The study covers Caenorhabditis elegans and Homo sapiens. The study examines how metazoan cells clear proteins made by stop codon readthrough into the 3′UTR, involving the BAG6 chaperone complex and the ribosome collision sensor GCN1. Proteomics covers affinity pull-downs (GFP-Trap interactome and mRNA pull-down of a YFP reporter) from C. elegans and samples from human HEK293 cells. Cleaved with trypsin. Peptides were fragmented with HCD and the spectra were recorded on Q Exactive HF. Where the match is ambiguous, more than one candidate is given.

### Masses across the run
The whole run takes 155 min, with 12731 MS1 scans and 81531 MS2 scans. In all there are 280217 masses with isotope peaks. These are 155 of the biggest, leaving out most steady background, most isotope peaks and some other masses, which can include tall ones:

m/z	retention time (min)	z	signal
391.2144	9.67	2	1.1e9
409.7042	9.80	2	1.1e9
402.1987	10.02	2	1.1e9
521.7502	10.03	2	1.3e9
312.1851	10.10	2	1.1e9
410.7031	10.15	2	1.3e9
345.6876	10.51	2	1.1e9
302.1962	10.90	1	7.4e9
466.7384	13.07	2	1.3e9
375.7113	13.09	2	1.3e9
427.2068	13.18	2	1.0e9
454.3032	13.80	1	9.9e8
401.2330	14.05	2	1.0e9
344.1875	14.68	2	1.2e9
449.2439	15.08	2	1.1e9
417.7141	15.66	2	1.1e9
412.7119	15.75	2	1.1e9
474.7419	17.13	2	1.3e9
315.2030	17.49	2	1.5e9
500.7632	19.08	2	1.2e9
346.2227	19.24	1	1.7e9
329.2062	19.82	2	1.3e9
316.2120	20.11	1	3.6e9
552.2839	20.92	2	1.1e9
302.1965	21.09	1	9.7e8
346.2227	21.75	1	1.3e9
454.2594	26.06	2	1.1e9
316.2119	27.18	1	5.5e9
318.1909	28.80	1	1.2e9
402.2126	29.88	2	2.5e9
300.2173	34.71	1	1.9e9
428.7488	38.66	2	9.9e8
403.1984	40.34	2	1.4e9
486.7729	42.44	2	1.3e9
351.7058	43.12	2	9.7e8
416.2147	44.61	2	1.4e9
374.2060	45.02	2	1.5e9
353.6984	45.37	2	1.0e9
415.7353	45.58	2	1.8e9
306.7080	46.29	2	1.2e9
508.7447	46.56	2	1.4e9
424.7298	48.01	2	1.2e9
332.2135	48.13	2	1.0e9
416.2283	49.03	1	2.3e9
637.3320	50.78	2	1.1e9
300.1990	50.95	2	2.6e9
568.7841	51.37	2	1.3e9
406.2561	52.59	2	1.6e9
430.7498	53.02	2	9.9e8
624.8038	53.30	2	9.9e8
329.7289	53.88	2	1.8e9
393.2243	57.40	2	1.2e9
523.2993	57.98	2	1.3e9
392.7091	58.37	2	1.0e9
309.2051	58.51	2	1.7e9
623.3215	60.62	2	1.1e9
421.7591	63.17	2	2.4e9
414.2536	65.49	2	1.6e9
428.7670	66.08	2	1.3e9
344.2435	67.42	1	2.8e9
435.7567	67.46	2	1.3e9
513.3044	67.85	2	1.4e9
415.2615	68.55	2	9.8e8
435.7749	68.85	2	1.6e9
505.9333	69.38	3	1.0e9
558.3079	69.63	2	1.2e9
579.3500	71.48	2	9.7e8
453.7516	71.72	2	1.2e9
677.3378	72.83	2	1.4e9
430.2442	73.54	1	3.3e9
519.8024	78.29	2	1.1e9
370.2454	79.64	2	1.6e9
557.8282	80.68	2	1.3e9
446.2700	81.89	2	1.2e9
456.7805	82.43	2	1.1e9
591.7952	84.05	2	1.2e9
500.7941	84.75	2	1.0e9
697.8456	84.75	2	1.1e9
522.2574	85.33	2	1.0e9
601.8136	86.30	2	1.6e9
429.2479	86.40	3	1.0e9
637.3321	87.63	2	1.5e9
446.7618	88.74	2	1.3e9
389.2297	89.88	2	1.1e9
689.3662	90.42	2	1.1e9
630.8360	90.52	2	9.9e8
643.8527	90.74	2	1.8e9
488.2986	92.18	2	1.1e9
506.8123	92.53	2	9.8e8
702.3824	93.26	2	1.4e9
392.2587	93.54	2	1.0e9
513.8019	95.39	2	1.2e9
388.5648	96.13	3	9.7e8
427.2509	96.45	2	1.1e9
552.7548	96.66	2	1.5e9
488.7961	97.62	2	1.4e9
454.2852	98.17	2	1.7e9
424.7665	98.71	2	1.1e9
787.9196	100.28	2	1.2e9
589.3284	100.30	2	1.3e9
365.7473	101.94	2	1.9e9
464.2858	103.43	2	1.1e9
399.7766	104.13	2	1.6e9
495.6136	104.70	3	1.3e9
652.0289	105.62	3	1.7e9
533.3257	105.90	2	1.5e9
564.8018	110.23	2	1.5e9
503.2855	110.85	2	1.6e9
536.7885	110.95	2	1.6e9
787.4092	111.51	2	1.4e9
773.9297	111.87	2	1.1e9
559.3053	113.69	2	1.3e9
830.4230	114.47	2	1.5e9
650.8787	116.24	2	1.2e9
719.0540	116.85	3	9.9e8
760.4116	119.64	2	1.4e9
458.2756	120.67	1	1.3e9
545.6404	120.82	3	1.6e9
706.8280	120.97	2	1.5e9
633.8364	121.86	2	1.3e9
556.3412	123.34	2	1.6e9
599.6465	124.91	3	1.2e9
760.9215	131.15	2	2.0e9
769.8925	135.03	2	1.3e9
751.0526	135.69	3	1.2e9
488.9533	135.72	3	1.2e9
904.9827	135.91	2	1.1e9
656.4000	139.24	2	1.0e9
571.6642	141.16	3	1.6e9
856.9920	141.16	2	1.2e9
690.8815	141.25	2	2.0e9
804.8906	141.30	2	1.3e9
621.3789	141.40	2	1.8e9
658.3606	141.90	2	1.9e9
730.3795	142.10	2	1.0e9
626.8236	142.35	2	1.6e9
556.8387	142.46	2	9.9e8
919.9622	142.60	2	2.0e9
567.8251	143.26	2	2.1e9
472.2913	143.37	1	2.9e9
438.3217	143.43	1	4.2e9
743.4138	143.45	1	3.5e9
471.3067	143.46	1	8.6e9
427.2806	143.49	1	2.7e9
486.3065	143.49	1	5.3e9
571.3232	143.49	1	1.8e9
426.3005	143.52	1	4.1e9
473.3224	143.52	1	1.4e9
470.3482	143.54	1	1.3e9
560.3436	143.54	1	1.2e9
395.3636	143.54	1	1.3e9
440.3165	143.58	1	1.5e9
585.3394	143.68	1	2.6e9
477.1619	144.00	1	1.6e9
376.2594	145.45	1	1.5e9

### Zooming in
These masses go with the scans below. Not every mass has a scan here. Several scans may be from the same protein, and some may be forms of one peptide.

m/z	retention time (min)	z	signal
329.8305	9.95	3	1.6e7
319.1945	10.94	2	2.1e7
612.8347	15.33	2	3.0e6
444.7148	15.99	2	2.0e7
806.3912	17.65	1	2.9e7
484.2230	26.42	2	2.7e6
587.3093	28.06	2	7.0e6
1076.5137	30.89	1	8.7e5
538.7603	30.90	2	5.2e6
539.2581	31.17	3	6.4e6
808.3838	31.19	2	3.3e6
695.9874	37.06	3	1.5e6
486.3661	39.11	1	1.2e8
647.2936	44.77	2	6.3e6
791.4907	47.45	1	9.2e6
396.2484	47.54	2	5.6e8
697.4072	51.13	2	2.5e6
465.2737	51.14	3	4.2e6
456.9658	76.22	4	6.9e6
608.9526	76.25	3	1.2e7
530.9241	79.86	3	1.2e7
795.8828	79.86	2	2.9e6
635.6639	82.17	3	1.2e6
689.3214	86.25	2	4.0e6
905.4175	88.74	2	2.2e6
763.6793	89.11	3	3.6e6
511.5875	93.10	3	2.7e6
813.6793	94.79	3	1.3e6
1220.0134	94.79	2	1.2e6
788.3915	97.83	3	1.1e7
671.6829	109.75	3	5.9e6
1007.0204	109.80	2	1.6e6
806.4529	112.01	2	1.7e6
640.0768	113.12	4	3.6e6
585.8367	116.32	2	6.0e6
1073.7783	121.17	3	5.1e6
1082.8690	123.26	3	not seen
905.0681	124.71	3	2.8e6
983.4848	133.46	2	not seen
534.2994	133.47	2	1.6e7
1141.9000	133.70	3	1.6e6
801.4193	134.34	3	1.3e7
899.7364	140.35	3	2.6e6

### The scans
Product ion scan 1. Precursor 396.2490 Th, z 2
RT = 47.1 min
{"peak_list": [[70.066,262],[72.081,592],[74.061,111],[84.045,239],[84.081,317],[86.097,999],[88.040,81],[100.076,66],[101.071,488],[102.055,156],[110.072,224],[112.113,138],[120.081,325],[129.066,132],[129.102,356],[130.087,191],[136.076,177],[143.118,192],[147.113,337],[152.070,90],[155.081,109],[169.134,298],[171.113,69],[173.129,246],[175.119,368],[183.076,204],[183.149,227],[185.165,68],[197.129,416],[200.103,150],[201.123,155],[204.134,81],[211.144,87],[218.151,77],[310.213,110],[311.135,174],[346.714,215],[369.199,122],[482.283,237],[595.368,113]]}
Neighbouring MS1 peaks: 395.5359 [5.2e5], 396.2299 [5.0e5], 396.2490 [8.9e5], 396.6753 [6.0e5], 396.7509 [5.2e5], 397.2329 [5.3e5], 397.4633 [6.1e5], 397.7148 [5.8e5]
Candidates: {"PVLLGHR": 0.90}
Explained peaks:
70.066: imm P
72.081: imm V
86.097: imm L/I
110.072: imm H
143.118: LG-28 internal
169.134: a2
171.113: LG internal
175.119: y1
197.129: b2
310.213: b3
369.199: y3
482.283: y4
595.368: y5

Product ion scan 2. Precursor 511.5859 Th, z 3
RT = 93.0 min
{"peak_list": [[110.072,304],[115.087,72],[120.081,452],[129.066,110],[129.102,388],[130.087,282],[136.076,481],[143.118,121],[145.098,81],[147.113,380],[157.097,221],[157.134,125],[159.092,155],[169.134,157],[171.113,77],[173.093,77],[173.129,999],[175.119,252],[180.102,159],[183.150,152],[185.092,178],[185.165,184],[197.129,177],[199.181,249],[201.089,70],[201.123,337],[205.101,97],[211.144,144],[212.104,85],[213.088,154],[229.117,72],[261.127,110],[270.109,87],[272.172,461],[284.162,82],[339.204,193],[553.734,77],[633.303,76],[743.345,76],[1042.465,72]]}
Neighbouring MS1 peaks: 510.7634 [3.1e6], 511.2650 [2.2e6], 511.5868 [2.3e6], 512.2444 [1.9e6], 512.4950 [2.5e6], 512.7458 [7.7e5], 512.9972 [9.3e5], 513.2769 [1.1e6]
Candidates: {"SLLLDTM[Oxidation]HDASWK": 0.90}
Explained peaks:
110.072: imm H
129.102: y1-18
130.087: y1-17
147.113: y1
159.092: imm W
173.129: a2
201.123: b2
553.734: y9(2+)
743.345: y6
1042.465: y9-64

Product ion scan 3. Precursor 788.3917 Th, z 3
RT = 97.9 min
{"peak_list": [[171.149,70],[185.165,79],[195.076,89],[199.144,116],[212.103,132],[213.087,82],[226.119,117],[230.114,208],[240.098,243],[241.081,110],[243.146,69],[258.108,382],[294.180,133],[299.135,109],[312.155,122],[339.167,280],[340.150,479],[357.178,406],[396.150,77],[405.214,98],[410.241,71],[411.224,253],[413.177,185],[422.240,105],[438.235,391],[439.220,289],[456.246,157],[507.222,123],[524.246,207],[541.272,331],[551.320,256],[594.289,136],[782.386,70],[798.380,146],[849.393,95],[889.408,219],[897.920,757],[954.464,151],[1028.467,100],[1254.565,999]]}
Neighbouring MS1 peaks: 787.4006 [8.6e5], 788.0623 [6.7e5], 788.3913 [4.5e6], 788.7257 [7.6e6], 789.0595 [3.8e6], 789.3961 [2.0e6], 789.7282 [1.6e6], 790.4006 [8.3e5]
Candidates: {"QEVVIPSNNKPEETGFGDQFK": 0.99}
Explained peaks:
171.149: VV-28 internal
199.144: VV internal
230.114: a2
240.098: b2-18
241.081: b2-17
243.146: NK internal
258.108: b2
294.180: y2
299.135: PSN internal
339.167: b3-18
340.150: b3-17
357.178: b3
405.214: y3-17
413.177: PSNN internal
422.240: y3
438.235: b4-18
439.220: b4-17
456.246: b4
541.272: PSNNK internal
551.320: b5-18
594.289: y5
782.386: prec-18(3+)
798.380: y7
849.393: y15(2+)
889.408: y16-17(2+)
897.920: y16(2+)
954.464: y17(2+)
1028.467: y9
1254.565: y11

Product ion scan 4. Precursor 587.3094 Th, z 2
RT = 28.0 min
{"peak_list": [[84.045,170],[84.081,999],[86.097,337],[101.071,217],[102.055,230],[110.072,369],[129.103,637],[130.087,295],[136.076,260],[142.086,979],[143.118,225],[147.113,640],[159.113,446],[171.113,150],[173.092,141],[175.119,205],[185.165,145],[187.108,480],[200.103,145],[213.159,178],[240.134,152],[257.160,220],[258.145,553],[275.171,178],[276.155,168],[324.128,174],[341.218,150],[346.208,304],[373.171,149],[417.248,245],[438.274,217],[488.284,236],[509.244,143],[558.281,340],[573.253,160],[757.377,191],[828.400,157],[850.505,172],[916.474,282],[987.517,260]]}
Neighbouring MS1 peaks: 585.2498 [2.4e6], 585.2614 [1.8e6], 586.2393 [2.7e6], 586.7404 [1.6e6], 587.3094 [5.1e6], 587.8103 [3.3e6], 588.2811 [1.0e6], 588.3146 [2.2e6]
Candidates: {"K[Carboxymethyl]AQEELAAQK": 0.75}
Explained peaks:
84.045: imm E-18
84.081: imm K-17
86.097: imm L/I
101.071: imm Q
102.055: imm E
129.103: y1-18
130.087: y1-17
147.113: y1
159.113: a1
240.134: b2-18
257.160: y2-18
258.145: b2
275.171: y2
346.208: y3
417.248: y4
757.377: b6
916.474: y8
987.517: y9

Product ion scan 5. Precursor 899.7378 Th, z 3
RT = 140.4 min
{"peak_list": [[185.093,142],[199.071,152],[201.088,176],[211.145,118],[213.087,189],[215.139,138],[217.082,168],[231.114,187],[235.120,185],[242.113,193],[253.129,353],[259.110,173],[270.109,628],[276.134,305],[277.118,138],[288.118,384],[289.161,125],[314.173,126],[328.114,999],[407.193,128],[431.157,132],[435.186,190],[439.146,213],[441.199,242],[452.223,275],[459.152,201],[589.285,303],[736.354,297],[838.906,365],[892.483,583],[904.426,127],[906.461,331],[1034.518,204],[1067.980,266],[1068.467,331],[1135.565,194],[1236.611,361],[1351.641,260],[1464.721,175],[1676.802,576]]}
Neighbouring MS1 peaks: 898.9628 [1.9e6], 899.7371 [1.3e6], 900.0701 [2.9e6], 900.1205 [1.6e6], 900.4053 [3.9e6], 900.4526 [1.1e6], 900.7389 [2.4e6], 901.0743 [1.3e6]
Candidates: {"ASEFQPDDMPDLDTTQGLFHYNR": 0.99}
Explained peaks:
185.093: PD-28 internal
199.071: SE-18 internal
213.087: PD internal
217.082: SE internal
259.110: EF-18 internal
270.109: b3-18
276.134: FQ internal
277.118: EF internal
288.118: b3
289.161: y2
328.114: PDD internal
407.193: a4
435.186: b4
441.199: PDLD internal
452.223: y3
459.152: PDDM internal
589.285: y4
736.354: y5
838.906: y14(2+)
904.426: y15(2+)
906.461: y7
1034.518: y8
1067.980: y18(2+)
1135.565: y9
1236.611: y10
1351.641: y11
1464.721: y12
1676.802: y14

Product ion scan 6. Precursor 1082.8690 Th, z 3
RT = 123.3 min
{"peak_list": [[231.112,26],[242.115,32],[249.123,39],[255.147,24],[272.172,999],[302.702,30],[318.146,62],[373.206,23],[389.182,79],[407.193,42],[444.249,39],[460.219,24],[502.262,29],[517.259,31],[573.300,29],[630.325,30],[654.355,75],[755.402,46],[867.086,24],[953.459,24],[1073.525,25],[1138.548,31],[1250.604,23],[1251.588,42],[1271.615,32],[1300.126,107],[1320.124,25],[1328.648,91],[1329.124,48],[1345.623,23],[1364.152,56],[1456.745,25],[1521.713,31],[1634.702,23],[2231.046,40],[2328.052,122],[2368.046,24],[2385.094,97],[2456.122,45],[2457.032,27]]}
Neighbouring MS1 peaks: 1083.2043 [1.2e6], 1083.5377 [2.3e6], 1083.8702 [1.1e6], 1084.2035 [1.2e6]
Candidates: {"FTSALAGPPELQEGQQAHLEC[Carbamidomethyl]QVTPVADPR": 0.90}
Explained peaks:
231.112: b2-18
249.123: b2
255.147: y2-17
272.172: y2
318.146: b3-18
373.206: TSAL internal
389.182: b4-18
407.193: b4
502.262: b5-18
573.300: b6-18
630.325: b7-18
654.355: y6
755.402: y7
953.459: y17(2+)
1138.548: y20(2+)
1251.588: y22(2+)
1271.615: y11
1300.126: y23(2+)
1320.124: y24-17(2+)
1328.648: y24(2+)
1345.623: b25(2+)
1364.152: y25(2+)

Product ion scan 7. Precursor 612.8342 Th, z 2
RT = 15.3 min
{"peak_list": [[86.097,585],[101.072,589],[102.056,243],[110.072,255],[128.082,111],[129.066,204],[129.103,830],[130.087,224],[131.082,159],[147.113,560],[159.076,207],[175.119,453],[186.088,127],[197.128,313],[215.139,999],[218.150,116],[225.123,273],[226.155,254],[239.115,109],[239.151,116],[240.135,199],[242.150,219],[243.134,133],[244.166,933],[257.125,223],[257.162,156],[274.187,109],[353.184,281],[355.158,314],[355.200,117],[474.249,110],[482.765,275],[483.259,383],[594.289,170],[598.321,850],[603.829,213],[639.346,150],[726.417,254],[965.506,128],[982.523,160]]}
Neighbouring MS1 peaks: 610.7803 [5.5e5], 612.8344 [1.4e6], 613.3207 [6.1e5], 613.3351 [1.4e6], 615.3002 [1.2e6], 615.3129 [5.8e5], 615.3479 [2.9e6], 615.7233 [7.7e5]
Candidates: {"EIQQKPEQPK": 0.99}
Explained peaks:
86.097: imm L/I
101.072: imm Q
102.056: a1
129.103: y1-18
130.087: y1-17
147.113: y1
215.139: a2
225.123: b2-18
226.155: y2-18
242.150: IQ internal
243.134: b2
244.166: y2
257.125: QQ internal
257.162: QK internal
353.184: b3-18
355.200: y3-17
482.765: y8-18(2+)
483.259: y4-18
598.321: y5
603.829: prec-18(2+)
726.417: y6
965.506: y8-17
982.523: y8

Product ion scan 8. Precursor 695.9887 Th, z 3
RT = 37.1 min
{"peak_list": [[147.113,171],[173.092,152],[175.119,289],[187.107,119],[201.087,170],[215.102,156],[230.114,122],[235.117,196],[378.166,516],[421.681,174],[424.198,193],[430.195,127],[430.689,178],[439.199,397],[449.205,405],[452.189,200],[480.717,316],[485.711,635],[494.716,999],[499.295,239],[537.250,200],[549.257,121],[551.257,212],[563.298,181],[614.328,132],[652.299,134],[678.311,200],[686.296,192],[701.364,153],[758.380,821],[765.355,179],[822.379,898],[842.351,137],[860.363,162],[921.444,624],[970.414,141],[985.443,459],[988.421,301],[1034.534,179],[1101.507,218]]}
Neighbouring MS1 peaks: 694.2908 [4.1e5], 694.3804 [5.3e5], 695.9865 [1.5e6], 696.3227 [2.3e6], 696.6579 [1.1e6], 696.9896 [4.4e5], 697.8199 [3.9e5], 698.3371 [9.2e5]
Candidates: {"AENHPHSSQLYGSDM[Oxidation]QIR": 0.99}
Explained peaks:
173.092: a2
175.119: y1
201.087: b2
235.117: HP internal
378.166: b7-18(2+)
421.681: b8-18(2+)
430.689: b8(2+)
452.189: b4
485.711: b9-18(2+)
494.716: b9(2+)
499.295: y4-64
551.257: b10(2+)
563.298: y4
614.328: y5-64
652.299: b12-18(2+)
686.296: b6
758.380: y7-64
765.355: y6
822.379: y7
842.351: b8-18
860.363: b8
921.444: y8-64
970.414: b9-18
985.443: y8
988.421: b9
1101.507: b10

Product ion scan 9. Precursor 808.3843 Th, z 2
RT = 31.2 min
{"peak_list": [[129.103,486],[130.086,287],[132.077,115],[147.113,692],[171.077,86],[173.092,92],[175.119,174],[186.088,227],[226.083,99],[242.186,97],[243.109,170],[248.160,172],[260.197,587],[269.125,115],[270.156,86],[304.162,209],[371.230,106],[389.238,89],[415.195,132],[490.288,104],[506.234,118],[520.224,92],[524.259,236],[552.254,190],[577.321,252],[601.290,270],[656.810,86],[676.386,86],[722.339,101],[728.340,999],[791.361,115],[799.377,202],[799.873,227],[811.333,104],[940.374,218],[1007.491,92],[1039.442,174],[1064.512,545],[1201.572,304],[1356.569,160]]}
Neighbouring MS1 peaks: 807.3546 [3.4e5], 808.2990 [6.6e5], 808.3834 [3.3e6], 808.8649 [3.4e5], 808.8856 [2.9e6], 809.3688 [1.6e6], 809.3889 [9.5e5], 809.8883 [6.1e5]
Candidates: {"ATNQHGSDEVSTELK": 0.99}
Explained peaks:
129.103: y1-18
130.086: y1-17
147.113: y1
173.092: b2
242.186: y2-18
243.109: NQ internal
260.197: y2
269.125: b3-18
371.230: y3-18
389.238: y3
415.195: b4
490.288: y4
520.224: b10(2+)
524.259: a5
552.254: b5
577.321: y5
601.290: y11(2+)
656.810: y12-17(2+)
676.386: y6
722.339: y13(2+)
799.377: prec-18(2+)
799.873: prec-17(2+)
811.333: b8
940.374: b9
1007.491: y9
1039.442: b10
1064.512: y10
1201.572: y11
1356.569: b13

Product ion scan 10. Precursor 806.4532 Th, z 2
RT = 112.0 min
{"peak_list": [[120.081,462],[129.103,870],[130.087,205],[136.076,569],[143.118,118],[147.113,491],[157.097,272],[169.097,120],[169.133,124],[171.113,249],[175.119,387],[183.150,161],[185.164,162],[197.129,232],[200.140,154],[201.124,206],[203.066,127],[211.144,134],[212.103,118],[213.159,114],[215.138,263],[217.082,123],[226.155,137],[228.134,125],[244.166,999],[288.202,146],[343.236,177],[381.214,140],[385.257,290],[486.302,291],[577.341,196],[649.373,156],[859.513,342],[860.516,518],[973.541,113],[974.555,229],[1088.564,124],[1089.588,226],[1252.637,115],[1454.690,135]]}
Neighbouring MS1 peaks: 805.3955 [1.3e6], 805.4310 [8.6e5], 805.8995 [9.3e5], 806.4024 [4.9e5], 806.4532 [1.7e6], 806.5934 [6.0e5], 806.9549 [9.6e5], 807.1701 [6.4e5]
Candidates: {"LGESENQATIIIVPK": 0.90}
Explained peaks:
129.103: y1-18
130.087: y1-17
143.118: a2
147.113: y1
171.113: b2
226.155: y2-18
244.166: y2
343.236: y3
1252.637: b12-17

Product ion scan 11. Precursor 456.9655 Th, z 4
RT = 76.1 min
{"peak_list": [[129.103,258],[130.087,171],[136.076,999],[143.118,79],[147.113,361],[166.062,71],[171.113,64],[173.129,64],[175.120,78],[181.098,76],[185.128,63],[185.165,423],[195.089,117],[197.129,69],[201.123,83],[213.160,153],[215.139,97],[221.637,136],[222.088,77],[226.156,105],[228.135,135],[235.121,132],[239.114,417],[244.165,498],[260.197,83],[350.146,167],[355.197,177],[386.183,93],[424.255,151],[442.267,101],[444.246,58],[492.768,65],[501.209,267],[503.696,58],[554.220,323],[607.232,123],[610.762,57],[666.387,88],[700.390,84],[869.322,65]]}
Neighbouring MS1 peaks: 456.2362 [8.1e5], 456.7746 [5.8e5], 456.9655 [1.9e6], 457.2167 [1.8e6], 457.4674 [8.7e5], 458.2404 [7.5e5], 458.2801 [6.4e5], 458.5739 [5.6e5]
Candidates: {"THFDPC[Carbamidomethyl]PHDLYPTPK": 0.99}
Explained peaks:
129.103: y1-18
130.087: y1-17
136.076: imm Y
147.113: y1
221.637: y4(2+)
226.156: y2-18
235.121: PH internal
239.114: b2
244.165: y2
350.146: PHD internal
386.183: b3
424.255: y4-18
442.267: y4
501.209: b4
554.220: b9(2+)
607.232: PC[Carbamidomethyl]PHD internal
610.762: b10(2+)

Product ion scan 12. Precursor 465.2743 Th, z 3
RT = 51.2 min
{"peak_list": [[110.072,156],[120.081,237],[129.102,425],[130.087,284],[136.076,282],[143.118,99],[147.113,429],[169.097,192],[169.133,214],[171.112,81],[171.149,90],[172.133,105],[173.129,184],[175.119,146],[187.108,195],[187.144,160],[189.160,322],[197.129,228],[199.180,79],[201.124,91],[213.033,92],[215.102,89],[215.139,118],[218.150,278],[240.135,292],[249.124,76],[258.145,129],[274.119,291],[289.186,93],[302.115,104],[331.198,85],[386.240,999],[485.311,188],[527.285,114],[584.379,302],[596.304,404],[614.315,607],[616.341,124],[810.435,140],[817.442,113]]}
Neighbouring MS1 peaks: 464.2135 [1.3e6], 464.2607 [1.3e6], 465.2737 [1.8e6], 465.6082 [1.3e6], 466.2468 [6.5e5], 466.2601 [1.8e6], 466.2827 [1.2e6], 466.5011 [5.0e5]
Candidates: {"KPETASPVVVPAAK": 0.98}
Explained peaks:
129.102: y1-18
130.087: y1-17
147.113: y1
169.097: b3-18(2+)
169.133: PV-28 internal
197.129: PV internal
201.124: y2-17
218.150: y2
240.135: PAA internal
289.186: y3
386.240: y4
485.311: y5
527.285: b5
584.379: y6
596.304: b6-18
614.315: b6
810.435: b8

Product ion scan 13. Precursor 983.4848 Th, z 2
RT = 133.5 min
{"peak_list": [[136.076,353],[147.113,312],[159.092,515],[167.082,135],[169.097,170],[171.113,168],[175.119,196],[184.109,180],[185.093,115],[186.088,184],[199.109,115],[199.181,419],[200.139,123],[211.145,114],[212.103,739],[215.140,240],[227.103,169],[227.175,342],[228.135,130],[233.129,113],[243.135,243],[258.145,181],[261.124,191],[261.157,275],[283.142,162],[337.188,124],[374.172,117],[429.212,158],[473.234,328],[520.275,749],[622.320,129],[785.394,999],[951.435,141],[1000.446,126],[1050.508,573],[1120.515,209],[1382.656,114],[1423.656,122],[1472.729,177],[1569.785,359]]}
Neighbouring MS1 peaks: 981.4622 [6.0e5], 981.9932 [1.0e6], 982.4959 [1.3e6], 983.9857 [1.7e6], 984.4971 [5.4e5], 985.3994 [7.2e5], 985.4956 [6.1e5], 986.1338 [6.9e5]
Candidates: {"ANPNPPAALGDEALDPFEK": 0.90}
Explained peaks:
147.113: y1
186.088: b2
258.145: y2-18
283.142: b3
337.188: PPAA internal
374.172: PFE internal
520.275: y4
785.394: y15(2+)
1120.515: y10
1472.729: y14
1569.785: y15

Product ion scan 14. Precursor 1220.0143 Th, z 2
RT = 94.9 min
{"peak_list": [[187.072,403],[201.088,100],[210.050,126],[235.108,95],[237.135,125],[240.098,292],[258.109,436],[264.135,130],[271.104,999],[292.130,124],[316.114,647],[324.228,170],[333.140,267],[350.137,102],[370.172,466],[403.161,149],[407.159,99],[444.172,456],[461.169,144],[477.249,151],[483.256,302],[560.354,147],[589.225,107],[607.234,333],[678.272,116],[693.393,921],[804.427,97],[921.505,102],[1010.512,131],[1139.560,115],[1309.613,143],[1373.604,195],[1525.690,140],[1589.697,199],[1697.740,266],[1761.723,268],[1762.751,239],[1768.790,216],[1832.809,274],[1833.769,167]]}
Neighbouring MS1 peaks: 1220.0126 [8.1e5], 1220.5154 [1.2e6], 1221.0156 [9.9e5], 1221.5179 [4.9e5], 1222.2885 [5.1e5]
Candidates: {"DAEQYAGDSESM[Oxidation]ESTEPIIVHD": 0.99}
Explained peaks:
187.072: b2
201.088: AE internal
235.108: YA internal
237.135: VH internal
240.098: EQ-18 internal
258.109: EQ internal
264.135: QY-28 internal
271.104: y2
292.130: QY internal
316.114: b3
324.228: PII internal
370.172: y3
407.159: YAGD internal
444.172: b4
483.256: y4
560.354: PIIVH internal
589.225: b5-18
607.234: b5
678.272: b6
693.393: y6
804.427: y7-18
1010.512: y9
1139.560: y10
1589.697: y14
1697.740: y16-64
1768.790: y17-64

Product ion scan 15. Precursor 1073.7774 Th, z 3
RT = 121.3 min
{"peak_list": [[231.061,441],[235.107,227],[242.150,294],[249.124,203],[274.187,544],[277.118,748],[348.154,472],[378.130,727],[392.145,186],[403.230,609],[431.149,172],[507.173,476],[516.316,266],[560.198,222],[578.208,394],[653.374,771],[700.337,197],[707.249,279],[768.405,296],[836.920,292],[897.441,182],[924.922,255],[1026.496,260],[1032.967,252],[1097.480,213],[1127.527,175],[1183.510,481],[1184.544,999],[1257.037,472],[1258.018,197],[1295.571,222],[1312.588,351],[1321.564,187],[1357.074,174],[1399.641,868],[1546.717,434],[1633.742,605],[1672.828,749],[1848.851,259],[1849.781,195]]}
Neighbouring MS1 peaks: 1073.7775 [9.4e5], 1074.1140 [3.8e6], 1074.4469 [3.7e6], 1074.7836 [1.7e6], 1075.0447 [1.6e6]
Candidates: {"DDFEAEFGDETDSQSFSQGTEEDHIEVR": 0.99}
Explained peaks:
231.061: b2
235.107: SF internal
249.124: FE-28 internal
274.187: y2
277.118: FE internal
348.154: FEA internal
378.130: b3
392.145: DFE internal
403.230: y3
507.173: b4
516.316: y4
560.198: b5-18
578.208: b5
653.374: y5
700.337: y12(2+)
707.249: b6
768.405: y6
897.441: y7
924.922: y16(2+)
1026.496: y8
1032.967: y18(2+)
1097.480: y19(2+)
1127.527: y9
1183.510: y21(2+)
1184.544: y10
1257.037: y22(2+)
1295.571: y11-17
1321.564: y23(2+)
1357.074: y24(2+)
1399.641: y12
1546.717: y13
1633.742: y14
1848.851: y16

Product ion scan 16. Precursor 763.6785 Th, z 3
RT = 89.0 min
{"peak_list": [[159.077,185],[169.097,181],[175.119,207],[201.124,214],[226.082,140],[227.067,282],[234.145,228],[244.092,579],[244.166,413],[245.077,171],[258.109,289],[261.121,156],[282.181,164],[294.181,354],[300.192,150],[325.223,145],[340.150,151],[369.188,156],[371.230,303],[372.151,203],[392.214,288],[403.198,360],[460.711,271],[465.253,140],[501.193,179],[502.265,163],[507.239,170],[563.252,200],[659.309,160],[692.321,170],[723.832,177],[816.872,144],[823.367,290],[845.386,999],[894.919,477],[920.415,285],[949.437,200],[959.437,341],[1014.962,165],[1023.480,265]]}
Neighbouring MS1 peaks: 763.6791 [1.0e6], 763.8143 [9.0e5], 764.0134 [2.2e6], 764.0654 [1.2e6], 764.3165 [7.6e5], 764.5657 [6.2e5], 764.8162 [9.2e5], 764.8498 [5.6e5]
Candidates: {"DQQEVGWERPDWAGQDGTSK": 0.99}
Explained peaks:
159.077: GT internal
226.082: b2-18
227.067: b2-17
234.145: y2
244.092: b2
258.109: QE internal
369.188: RPD internal
372.151: b3
392.214: y4
501.193: b4
507.239: y5
659.309: y12(2+)
692.321: y7
723.832: y13(2+)
816.872: y14(2+)
845.386: y15(2+)
894.919: y16(2+)
949.437: y9
959.437: y17(2+)
1014.962: y18-17(2+)
1023.480: y18(2+)

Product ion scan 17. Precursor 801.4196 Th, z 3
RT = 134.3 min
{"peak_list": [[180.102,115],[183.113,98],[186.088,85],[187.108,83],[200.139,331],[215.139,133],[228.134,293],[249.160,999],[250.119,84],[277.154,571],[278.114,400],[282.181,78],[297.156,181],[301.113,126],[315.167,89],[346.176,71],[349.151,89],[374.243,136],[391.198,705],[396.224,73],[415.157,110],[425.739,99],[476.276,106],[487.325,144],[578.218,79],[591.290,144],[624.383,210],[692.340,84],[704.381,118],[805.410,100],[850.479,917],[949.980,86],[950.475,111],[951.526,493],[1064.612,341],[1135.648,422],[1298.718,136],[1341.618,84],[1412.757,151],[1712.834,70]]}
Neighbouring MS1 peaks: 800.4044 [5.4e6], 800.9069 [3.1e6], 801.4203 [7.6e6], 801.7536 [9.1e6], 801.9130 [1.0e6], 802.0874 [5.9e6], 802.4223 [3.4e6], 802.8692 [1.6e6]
Candidates: {"LYNLSVDGQNYALTPEHLNIK": 0.99}
Explained peaks:
186.088: GQ internal
187.108: SV internal
200.139: NL-28 internal
215.139: LT internal
228.134: NL internal
249.160: a2
250.119: YN-28 internal
277.154: b2
278.114: YN internal
297.156: NLS-18 internal
301.113: DGQ internal
315.167: NLS internal
349.151: NYA internal
374.243: y3
391.198: b3
415.157: DGQN internal
425.739: y7(2+)
487.325: y4
591.290: PEHLN internal
624.383: y5
805.410: b7
850.479: y7
949.980: y17(2+)
950.475: y17(2+)+i
951.526: y8
1064.612: y9
1135.648: y10
1298.718: y11
1412.757: y12

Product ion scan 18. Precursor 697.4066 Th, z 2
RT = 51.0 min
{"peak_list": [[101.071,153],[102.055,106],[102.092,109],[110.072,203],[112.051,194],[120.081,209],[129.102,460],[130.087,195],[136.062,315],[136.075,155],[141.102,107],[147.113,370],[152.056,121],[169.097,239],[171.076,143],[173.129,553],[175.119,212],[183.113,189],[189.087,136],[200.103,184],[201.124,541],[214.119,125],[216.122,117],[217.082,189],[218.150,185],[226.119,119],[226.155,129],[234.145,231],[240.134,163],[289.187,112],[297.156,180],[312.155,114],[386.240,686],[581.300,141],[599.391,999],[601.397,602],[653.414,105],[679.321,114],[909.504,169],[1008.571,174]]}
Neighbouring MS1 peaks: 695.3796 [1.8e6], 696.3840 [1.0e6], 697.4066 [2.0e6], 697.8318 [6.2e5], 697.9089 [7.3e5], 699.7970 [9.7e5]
The same neutral mass as scan 12, at another charge and at about the same time. Shared peaks include scan 12's y1, y2, y3 and y4.
Candidates: {"KPETASPVVVPAAK": 0.90}
Explained peaks:
102.055: imm E
129.102: y1-18
130.087: y1-17
147.113: y1
201.124: y2-17
218.150: y2
226.155: b2
240.134: PAA internal
289.187: y3
386.240: y4
909.504: b9
1008.571: b10

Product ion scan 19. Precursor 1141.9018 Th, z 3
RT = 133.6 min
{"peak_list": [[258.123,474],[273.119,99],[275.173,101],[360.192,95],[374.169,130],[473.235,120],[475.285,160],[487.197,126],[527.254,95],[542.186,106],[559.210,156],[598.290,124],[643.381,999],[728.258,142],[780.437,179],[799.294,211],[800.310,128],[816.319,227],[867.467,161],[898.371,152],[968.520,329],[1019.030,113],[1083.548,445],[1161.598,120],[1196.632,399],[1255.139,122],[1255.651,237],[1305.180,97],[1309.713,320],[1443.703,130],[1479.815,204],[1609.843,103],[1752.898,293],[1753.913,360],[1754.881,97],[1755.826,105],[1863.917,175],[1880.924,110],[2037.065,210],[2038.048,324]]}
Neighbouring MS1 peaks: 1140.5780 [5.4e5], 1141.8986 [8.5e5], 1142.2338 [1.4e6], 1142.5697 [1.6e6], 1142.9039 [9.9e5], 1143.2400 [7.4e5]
Candidates: {"AWNDSGNAVTSANVGVQGSEGLLLDTSHPASLQK": 0.90}
Explained peaks:
258.123: b2
273.119: SAN internal
275.173: y2
374.169: TSAN internal
475.285: y4
487.197: b4
643.381: y6
728.258: b7-17
780.437: y7
799.294: b8-17
816.319: b8
867.467: y8
898.371: b9-17
968.520: y9
1019.030: y20(2+)
1083.548: y10
1196.632: y11
1255.139: y25(2+)
1255.651: y25(2+)+i
1309.713: y12
1479.815: y14
1752.898: y17
1753.913: y17+i
1863.917: y18-17
2037.065: y20

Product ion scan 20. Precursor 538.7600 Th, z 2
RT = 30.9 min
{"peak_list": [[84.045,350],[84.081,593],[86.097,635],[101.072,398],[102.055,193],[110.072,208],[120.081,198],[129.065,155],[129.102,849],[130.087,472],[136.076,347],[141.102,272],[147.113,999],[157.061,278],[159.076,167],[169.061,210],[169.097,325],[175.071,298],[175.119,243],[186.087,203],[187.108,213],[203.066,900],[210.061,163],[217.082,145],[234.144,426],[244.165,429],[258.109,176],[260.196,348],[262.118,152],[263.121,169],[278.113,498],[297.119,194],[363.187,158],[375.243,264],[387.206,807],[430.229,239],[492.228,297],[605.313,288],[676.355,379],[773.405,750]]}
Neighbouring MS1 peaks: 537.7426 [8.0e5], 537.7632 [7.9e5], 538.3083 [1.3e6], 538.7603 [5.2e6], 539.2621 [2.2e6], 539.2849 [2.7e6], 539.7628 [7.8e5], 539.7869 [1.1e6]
Candidates: {"SDTPAIEESK": 0.99}
Explained peaks:
84.045: imm E-18
84.081: imm K-17
86.097: imm L/I
102.055: imm E
129.102: y1-18
130.087: y1-17
141.102: PA-28 internal
147.113: y1
169.097: PA internal
175.071: a2
203.066: b2
217.082: DT internal
234.144: y2
363.187: y3
387.206: y7(2+)
492.228: y4
605.313: y5
676.355: y6
773.405: y7

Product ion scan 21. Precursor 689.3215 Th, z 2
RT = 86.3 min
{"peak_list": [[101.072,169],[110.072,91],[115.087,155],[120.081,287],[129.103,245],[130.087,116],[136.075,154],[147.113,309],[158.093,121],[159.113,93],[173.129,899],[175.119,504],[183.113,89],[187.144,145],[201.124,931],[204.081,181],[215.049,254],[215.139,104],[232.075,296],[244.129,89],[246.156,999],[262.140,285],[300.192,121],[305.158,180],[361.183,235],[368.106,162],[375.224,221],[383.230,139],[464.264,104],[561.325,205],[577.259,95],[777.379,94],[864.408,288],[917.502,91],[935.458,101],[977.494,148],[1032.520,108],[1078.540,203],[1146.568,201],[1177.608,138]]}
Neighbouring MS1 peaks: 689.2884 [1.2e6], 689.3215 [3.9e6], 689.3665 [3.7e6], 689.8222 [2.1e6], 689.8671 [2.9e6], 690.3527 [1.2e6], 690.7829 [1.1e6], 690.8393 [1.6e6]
Candidates: {"AC[Carbamidomethyl]NDNLESVLDK": 0.99}
Explained peaks:
129.103: y1-18
130.087: y1-17
147.113: y1
204.081: a2
232.075: b2
244.129: y2-18
262.140: y2
300.192: SVL internal
375.224: y3
561.325: y5
917.502: y8
1032.520: y9
1146.568: y10

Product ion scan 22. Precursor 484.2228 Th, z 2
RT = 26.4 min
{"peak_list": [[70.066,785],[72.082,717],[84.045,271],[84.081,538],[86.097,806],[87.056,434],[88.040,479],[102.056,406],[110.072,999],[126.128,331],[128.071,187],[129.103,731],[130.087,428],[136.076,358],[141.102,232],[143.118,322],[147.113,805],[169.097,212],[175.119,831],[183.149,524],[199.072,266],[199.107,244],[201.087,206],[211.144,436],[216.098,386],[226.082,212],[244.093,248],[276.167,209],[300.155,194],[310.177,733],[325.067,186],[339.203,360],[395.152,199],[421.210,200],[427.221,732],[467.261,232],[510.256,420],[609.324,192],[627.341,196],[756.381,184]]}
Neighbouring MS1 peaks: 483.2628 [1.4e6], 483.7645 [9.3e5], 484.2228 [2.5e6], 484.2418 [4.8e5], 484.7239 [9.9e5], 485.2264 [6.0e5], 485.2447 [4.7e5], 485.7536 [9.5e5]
Candidates: {"NEDVAEYK": 0.99}
Explained peaks:
72.082: imm V
84.045: imm E-18
84.081: imm K-17
87.056: a1
88.040: imm D
102.056: imm E
129.103: y1-18
130.087: y1-17
136.076: imm Y
147.113: y1
216.098: a2
226.082: b2-18
244.093: b2
300.155: VAE internal
310.177: y2
421.210: y3-18
510.256: y4
609.324: y5

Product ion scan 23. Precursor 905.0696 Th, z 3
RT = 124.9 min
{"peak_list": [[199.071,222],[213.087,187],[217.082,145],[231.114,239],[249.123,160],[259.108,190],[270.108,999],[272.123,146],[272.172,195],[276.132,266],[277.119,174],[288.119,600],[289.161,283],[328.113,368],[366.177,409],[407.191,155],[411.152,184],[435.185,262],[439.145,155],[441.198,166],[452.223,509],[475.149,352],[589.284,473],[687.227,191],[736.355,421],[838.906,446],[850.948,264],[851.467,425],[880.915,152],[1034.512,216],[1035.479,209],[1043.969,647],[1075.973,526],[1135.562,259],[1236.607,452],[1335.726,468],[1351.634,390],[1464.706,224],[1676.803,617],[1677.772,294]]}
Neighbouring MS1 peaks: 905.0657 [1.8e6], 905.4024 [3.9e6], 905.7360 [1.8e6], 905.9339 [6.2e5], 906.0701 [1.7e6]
Against scan 5, the neutral mass is about 16.00 Da heavier. Recurring here: scan 5's y5, y8, y9, y10, y11, y12, y14 and y14(2+). Shifted by that mass, divided by the ion's charge: scan 5's y18(2+) to 1075.973.
Candidates: {"ASEFQPDDM[Oxidation]PDLDTTQGLFHYNR": 0.99}
Explained peaks:
199.071: SE-18 internal
213.087: PD internal
217.082: SE internal
249.123: EF-28 internal
259.108: EF-18 internal
270.108: b3-18
276.132: FQ internal
277.119: EF internal
288.119: b3
289.161: y2
328.113: PDD internal
407.191: a4
435.185: b4
441.198: PDLD internal
452.223: y3
475.149: PDDM[Oxidation] internal
589.284: y4
687.227: PDDM[Oxidation]PD internal
736.355: y5
838.906: y14(2+)
1034.512: y8
1043.969: y18-64(2+)
1075.973: y18(2+)
1135.562: y9
1236.607: y10
1351.634: y11
1464.706: y12
1676.803: y14

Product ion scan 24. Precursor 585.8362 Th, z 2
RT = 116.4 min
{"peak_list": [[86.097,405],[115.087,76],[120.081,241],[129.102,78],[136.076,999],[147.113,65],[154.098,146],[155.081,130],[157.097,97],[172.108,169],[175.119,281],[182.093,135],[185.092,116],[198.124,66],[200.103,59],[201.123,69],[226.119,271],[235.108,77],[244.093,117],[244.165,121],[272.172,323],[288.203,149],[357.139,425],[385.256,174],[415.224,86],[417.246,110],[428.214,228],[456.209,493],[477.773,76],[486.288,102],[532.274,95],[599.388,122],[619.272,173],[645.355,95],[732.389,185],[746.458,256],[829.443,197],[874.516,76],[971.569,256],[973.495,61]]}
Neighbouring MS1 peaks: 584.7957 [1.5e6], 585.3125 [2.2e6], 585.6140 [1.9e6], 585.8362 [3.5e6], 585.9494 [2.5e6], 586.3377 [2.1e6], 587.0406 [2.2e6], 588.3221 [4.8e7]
Candidates: {"QAPQFTIPLR": 0.99}
Explained peaks:
86.097: imm L/I
120.081: imm F
172.108: a2
175.119: y1
182.093: b2-18
200.103: b2
288.203: y2
385.256: y3
477.773: y8-17(2+)
486.288: y8(2+)
599.388: y5
746.458: y6
874.516: y7
971.569: y8

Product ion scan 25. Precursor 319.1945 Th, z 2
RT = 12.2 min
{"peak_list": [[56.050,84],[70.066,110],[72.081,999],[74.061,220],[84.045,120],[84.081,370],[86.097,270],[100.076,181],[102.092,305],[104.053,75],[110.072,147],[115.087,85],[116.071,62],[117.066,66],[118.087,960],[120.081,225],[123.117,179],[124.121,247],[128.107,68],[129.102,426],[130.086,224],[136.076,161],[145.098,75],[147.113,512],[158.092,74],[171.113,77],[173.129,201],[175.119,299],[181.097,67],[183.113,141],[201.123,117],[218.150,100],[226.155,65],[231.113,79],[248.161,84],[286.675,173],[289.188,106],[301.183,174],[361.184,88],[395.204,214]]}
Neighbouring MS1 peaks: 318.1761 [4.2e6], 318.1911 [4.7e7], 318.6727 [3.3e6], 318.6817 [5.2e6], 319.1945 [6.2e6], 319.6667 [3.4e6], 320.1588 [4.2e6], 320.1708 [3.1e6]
Candidates: no peptide assigned

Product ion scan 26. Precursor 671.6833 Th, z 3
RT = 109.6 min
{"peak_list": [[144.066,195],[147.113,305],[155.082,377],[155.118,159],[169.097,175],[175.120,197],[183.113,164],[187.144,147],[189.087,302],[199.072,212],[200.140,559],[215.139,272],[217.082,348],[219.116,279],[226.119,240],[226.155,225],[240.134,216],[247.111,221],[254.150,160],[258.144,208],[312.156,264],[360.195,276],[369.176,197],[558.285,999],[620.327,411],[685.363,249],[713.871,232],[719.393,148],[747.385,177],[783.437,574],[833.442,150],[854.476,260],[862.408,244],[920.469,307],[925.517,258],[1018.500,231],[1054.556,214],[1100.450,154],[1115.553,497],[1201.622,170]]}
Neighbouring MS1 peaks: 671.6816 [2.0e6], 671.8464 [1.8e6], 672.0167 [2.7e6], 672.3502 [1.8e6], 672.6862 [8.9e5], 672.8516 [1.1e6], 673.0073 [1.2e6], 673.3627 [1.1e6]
Candidates: {"DTLGSLGPAFEAAPKPDAQK": 0.99}
Explained peaks:
147.113: y1
155.082: GP internal
169.097: PA internal
187.144: TL-28 internal
189.087: a2
199.072: b2-18
215.139: TL internal
217.082: b2
226.119: GPA internal
226.155: PK internal
240.134: AAP internal
258.144: y2-17
312.156: b3-18
369.176: b4-18
558.285: y5
685.363: y13(2+)
713.871: y14(2+)
783.437: y7
833.442: y17-18(2+)
854.476: y8
925.517: y9
1054.556: y10
1201.622: y11

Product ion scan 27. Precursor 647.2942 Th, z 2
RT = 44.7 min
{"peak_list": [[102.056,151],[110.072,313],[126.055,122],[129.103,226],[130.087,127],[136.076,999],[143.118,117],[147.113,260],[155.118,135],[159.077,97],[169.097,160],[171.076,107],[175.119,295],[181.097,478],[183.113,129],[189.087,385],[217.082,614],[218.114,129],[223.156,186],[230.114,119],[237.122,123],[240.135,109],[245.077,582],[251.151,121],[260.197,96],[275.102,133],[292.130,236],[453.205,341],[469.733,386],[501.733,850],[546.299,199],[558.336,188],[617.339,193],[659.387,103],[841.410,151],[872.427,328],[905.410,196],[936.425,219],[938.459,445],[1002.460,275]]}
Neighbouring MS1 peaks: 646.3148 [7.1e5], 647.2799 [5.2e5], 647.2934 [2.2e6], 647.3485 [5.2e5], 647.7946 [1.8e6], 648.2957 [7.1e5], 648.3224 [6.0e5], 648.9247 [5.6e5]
Candidates: {"YQPPVEEM[Oxidation]ER": 0.90}
Explained peaks:
102.056: imm E
136.076: imm Y
175.119: y1
275.102: b2-17
292.130: b2
453.205: y7(2+)
469.733: y8-64(2+)
501.733: y8(2+)
841.410: y7-64
905.410: y7
938.459: y8-64
1002.460: y8

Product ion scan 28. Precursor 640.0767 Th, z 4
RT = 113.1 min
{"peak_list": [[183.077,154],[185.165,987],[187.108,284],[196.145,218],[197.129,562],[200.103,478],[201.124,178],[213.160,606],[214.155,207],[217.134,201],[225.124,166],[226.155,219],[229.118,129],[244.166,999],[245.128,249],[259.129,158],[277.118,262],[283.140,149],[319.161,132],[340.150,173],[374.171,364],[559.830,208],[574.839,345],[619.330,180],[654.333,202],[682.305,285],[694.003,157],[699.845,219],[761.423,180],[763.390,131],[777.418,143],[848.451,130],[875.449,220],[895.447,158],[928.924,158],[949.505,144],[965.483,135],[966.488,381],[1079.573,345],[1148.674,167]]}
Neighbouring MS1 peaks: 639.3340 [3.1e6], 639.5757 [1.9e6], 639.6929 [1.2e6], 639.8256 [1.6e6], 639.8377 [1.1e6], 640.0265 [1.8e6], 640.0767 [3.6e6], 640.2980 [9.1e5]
Candidates: {"QLDVEDVREIQFAHSSQDLTPK via the M+2 peak": 0.60}
Explained peaks:
214.155: a2
225.124: b2-17
226.155: y2-18
244.166: y2
340.150: b3-17
619.330: y16(3+)
654.333: b11-18(2+)
682.305: b6-18
763.390: b13-18(2+)
875.449: y8

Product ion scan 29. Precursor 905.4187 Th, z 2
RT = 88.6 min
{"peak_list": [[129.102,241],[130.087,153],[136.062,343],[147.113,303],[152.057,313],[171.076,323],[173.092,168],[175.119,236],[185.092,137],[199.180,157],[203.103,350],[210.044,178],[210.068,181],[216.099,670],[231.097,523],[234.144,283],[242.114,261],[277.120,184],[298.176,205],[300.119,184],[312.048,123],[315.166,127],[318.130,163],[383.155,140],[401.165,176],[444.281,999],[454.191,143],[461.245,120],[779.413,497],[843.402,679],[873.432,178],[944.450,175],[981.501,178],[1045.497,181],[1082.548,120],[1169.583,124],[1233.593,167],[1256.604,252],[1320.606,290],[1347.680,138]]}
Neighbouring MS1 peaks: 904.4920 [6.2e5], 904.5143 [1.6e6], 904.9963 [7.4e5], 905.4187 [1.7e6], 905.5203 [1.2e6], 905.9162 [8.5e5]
Candidates: {"TESTASSTTTPSFM[Oxidation]FAK": 0.99}
Explained peaks:
129.102: y1-18
130.087: y1-17
147.113: y1
203.103: a2
231.097: b2
300.119: b3-18
318.130: b3
401.165: b4-18
843.402: y7
944.450: y8
981.501: y9-64
1045.497: y9
1082.548: y10-64
1169.583: y11-64
1233.593: y11
1320.606: y12

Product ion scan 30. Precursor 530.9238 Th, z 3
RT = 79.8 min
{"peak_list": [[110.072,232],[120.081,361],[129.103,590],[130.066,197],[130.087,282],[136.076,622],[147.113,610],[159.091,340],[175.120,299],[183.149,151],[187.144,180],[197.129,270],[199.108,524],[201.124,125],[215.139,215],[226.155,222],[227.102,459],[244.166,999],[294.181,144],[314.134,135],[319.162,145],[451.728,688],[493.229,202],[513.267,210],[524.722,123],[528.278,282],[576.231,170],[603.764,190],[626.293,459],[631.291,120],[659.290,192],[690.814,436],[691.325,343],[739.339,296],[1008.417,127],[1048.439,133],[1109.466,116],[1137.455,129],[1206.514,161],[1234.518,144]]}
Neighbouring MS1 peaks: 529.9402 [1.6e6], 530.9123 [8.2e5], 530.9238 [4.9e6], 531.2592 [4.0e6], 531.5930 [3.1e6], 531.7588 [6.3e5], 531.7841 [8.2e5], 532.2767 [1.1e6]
Candidates: {"IPESFDSRDNWPK": 0.99}
Explained peaks:
120.081: imm F
129.103: y1-18
130.087: y1-17
147.113: y1
159.091: imm W
183.149: a2
226.155: y2-18
244.166: y2
314.134: PES internal
451.728: y7(2+)
493.229: y12(3+)
576.231: PESFD internal
626.293: y10(2+)
690.814: y11(2+)
739.339: y12(2+)

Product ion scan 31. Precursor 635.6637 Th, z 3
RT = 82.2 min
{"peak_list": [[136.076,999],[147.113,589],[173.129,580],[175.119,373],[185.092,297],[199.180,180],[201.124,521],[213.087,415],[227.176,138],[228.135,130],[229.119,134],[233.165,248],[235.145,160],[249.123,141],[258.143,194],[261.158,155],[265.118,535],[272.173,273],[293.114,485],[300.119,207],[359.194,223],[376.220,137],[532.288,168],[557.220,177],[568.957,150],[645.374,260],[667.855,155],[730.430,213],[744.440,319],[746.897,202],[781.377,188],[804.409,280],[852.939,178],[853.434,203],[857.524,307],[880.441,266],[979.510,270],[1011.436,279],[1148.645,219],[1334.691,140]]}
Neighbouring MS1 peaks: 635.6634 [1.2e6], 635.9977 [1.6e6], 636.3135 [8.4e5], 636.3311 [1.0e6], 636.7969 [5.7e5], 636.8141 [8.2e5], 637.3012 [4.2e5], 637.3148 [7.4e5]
Candidates: {"VTPDSAGEYQIVIRNDK": 0.99}
Explained peaks:
136.076: imm Y
147.113: y1
173.129: a2
185.092: PD-28 internal
201.124: b2
213.087: PD internal
300.119: PDS internal
532.288: y4
557.220: PDSAGE internal
568.957: y15(3+)
645.374: y5
667.855: y11(2+)
744.440: y6
746.897: y13(2+)
804.409: y14(2+)
852.939: y15(2+)
853.434: y15(2+)+i
857.524: y7
1148.645: y9
1334.691: y11
Probably co-isolated: YEVVEFETQK [z=2] - b2 293.114, y3 376.220, y6 781.377, y7 880.441, y8 979.510

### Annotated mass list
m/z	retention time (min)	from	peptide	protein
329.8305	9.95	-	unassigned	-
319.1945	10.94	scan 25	unassigned	-
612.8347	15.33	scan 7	EIQQKPEQPK	ketn-1
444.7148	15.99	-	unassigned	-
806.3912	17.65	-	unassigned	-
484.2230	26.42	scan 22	NEDVAEYK	ketn-1
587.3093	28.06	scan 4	K[Carboxymethyl]AQEELAAQK (uncertain)	npp-9, if the peptide is right
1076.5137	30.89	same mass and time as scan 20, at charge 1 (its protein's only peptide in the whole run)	SDTPAIEESK	C36B7.6 (rests on one peptide)
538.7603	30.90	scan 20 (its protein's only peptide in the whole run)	SDTPAIEESK	C36B7.6 (rests on one peptide)
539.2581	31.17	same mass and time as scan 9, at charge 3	ATNQHGSDEVSTELK	ketn-1
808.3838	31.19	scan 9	ATNQHGSDEVSTELK	ketn-1
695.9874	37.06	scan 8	AENHPHSSQLYGSDM[Oxidation]QIR	Growth hormone-inducible transmembrane protein (P91373)
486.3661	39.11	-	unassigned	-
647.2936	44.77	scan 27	YQPPVEEM[Oxidation]ER	ketn-1
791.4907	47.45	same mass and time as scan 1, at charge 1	PVLLGHR	ketn-1
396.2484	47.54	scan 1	PVLLGHR	ketn-1
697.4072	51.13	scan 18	KPETASPVVVPAAK	npp-9
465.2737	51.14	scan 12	KPETASPVVVPAAK	npp-9
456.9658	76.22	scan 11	THFDPC[Carbamidomethyl]PHDLYPTPK	cpr-6
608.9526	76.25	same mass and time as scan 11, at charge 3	THFDPC[Carbamidomethyl]PHDLYPTPK	cpr-6
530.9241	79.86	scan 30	IPESFDSRDNWPK	cpr-6
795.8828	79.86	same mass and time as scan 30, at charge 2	IPESFDSRDNWPK	cpr-6
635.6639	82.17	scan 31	VTPDSAGEYQIVIRNDK	ketn-1
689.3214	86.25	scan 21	AC[Carbamidomethyl]NDNLESVLDK	cpr-6
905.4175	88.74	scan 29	TESTASSTTTPSFM[Oxidation]FAK	npp-9
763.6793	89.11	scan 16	DQQEVGWERPDWAGQDGTSK	ketn-1
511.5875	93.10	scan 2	SLLLDTM[Oxidation]HDASWK	ketn-1
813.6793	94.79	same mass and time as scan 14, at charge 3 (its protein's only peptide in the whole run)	DAEQYAGDSESM[Oxidation]ESTEPIIVHD	ctns-1 (rests on one peptide)
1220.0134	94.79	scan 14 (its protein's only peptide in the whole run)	DAEQYAGDSESM[Oxidation]ESTEPIIVHD	ctns-1 (rests on one peptide)
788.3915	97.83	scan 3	QEVVIPSNNKPEETGFGDQFK	npp-9
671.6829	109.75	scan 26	DTLGSLGPAFEAAPKPDAQK	ketn-1
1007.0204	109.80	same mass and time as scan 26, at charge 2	DTLGSLGPAFEAAPKPDAQK	ketn-1
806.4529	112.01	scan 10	LGESENQATIIIVPK	ketn-1
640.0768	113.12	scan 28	QLDVEDVREIQFAHSSQDLTPK via the M+2 peak (uncertain)	ketn-1, if the peptide is right
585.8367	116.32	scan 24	QAPQFTIPLR	ketn-1
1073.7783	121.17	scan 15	DDFEAEFGDETDSQSFSQGTEEDHIEVR	selt-1.1
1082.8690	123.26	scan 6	FTSALAGPPELQEGQQAHLEC[Carbamidomethyl]QVTPVADPR	ketn-1
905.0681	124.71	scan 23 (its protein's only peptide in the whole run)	ASEFQPDDM[Oxidation]PDLDTTQGLFHYNR	C48B4.10 (rests on one peptide)
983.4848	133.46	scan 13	ANPNPPAALGDEALDPFEK	gly-10
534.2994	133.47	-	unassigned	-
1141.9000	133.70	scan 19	AWNDSGNAVTSANVGVQGSEGLLLDTSHPASLQK	ketn-1
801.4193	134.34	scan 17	LYNLSVDGQNYALTPEHLNIK	gars-1
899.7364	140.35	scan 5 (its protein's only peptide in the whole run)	ASEFQPDDMPDLDTTQGLFHYNR	C48B4.10 (rests on one peptide)

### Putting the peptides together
- Scans 1, 2, 6, 7, 9, 10, 16, 19, 22, 24, 26, 27 and 31: 13 peptides of Kettin homolog (ketn-1, V6CLP5). These scans cover residues 1145-1159, 2223-2235, 2731-2764, 3586-3615, 3661-3675, 4003-4009, 4096-4105, 4218-4237, 4300-4309, 4319-4338, 4395-4404, 4816-4823 and 4934-4950 of its 4963 residues. Scan 28 may belong here too.
- Scans 3, 12, 18 and 29: 3 peptides of Nuclear Pore complex Protein (npp-9, Q86G90). These scans cover residues 225-238, 438-458 and 614-630 of its 884 residues. Scan 4 may belong here too.
- Scans 11, 21 and 30: 3 peptides of Cathepsin B-like cysteine proteinase 6 (cpr-6, P43510). These scans cover residues 17-28, 105-117 and 218-232 of its 379 residues.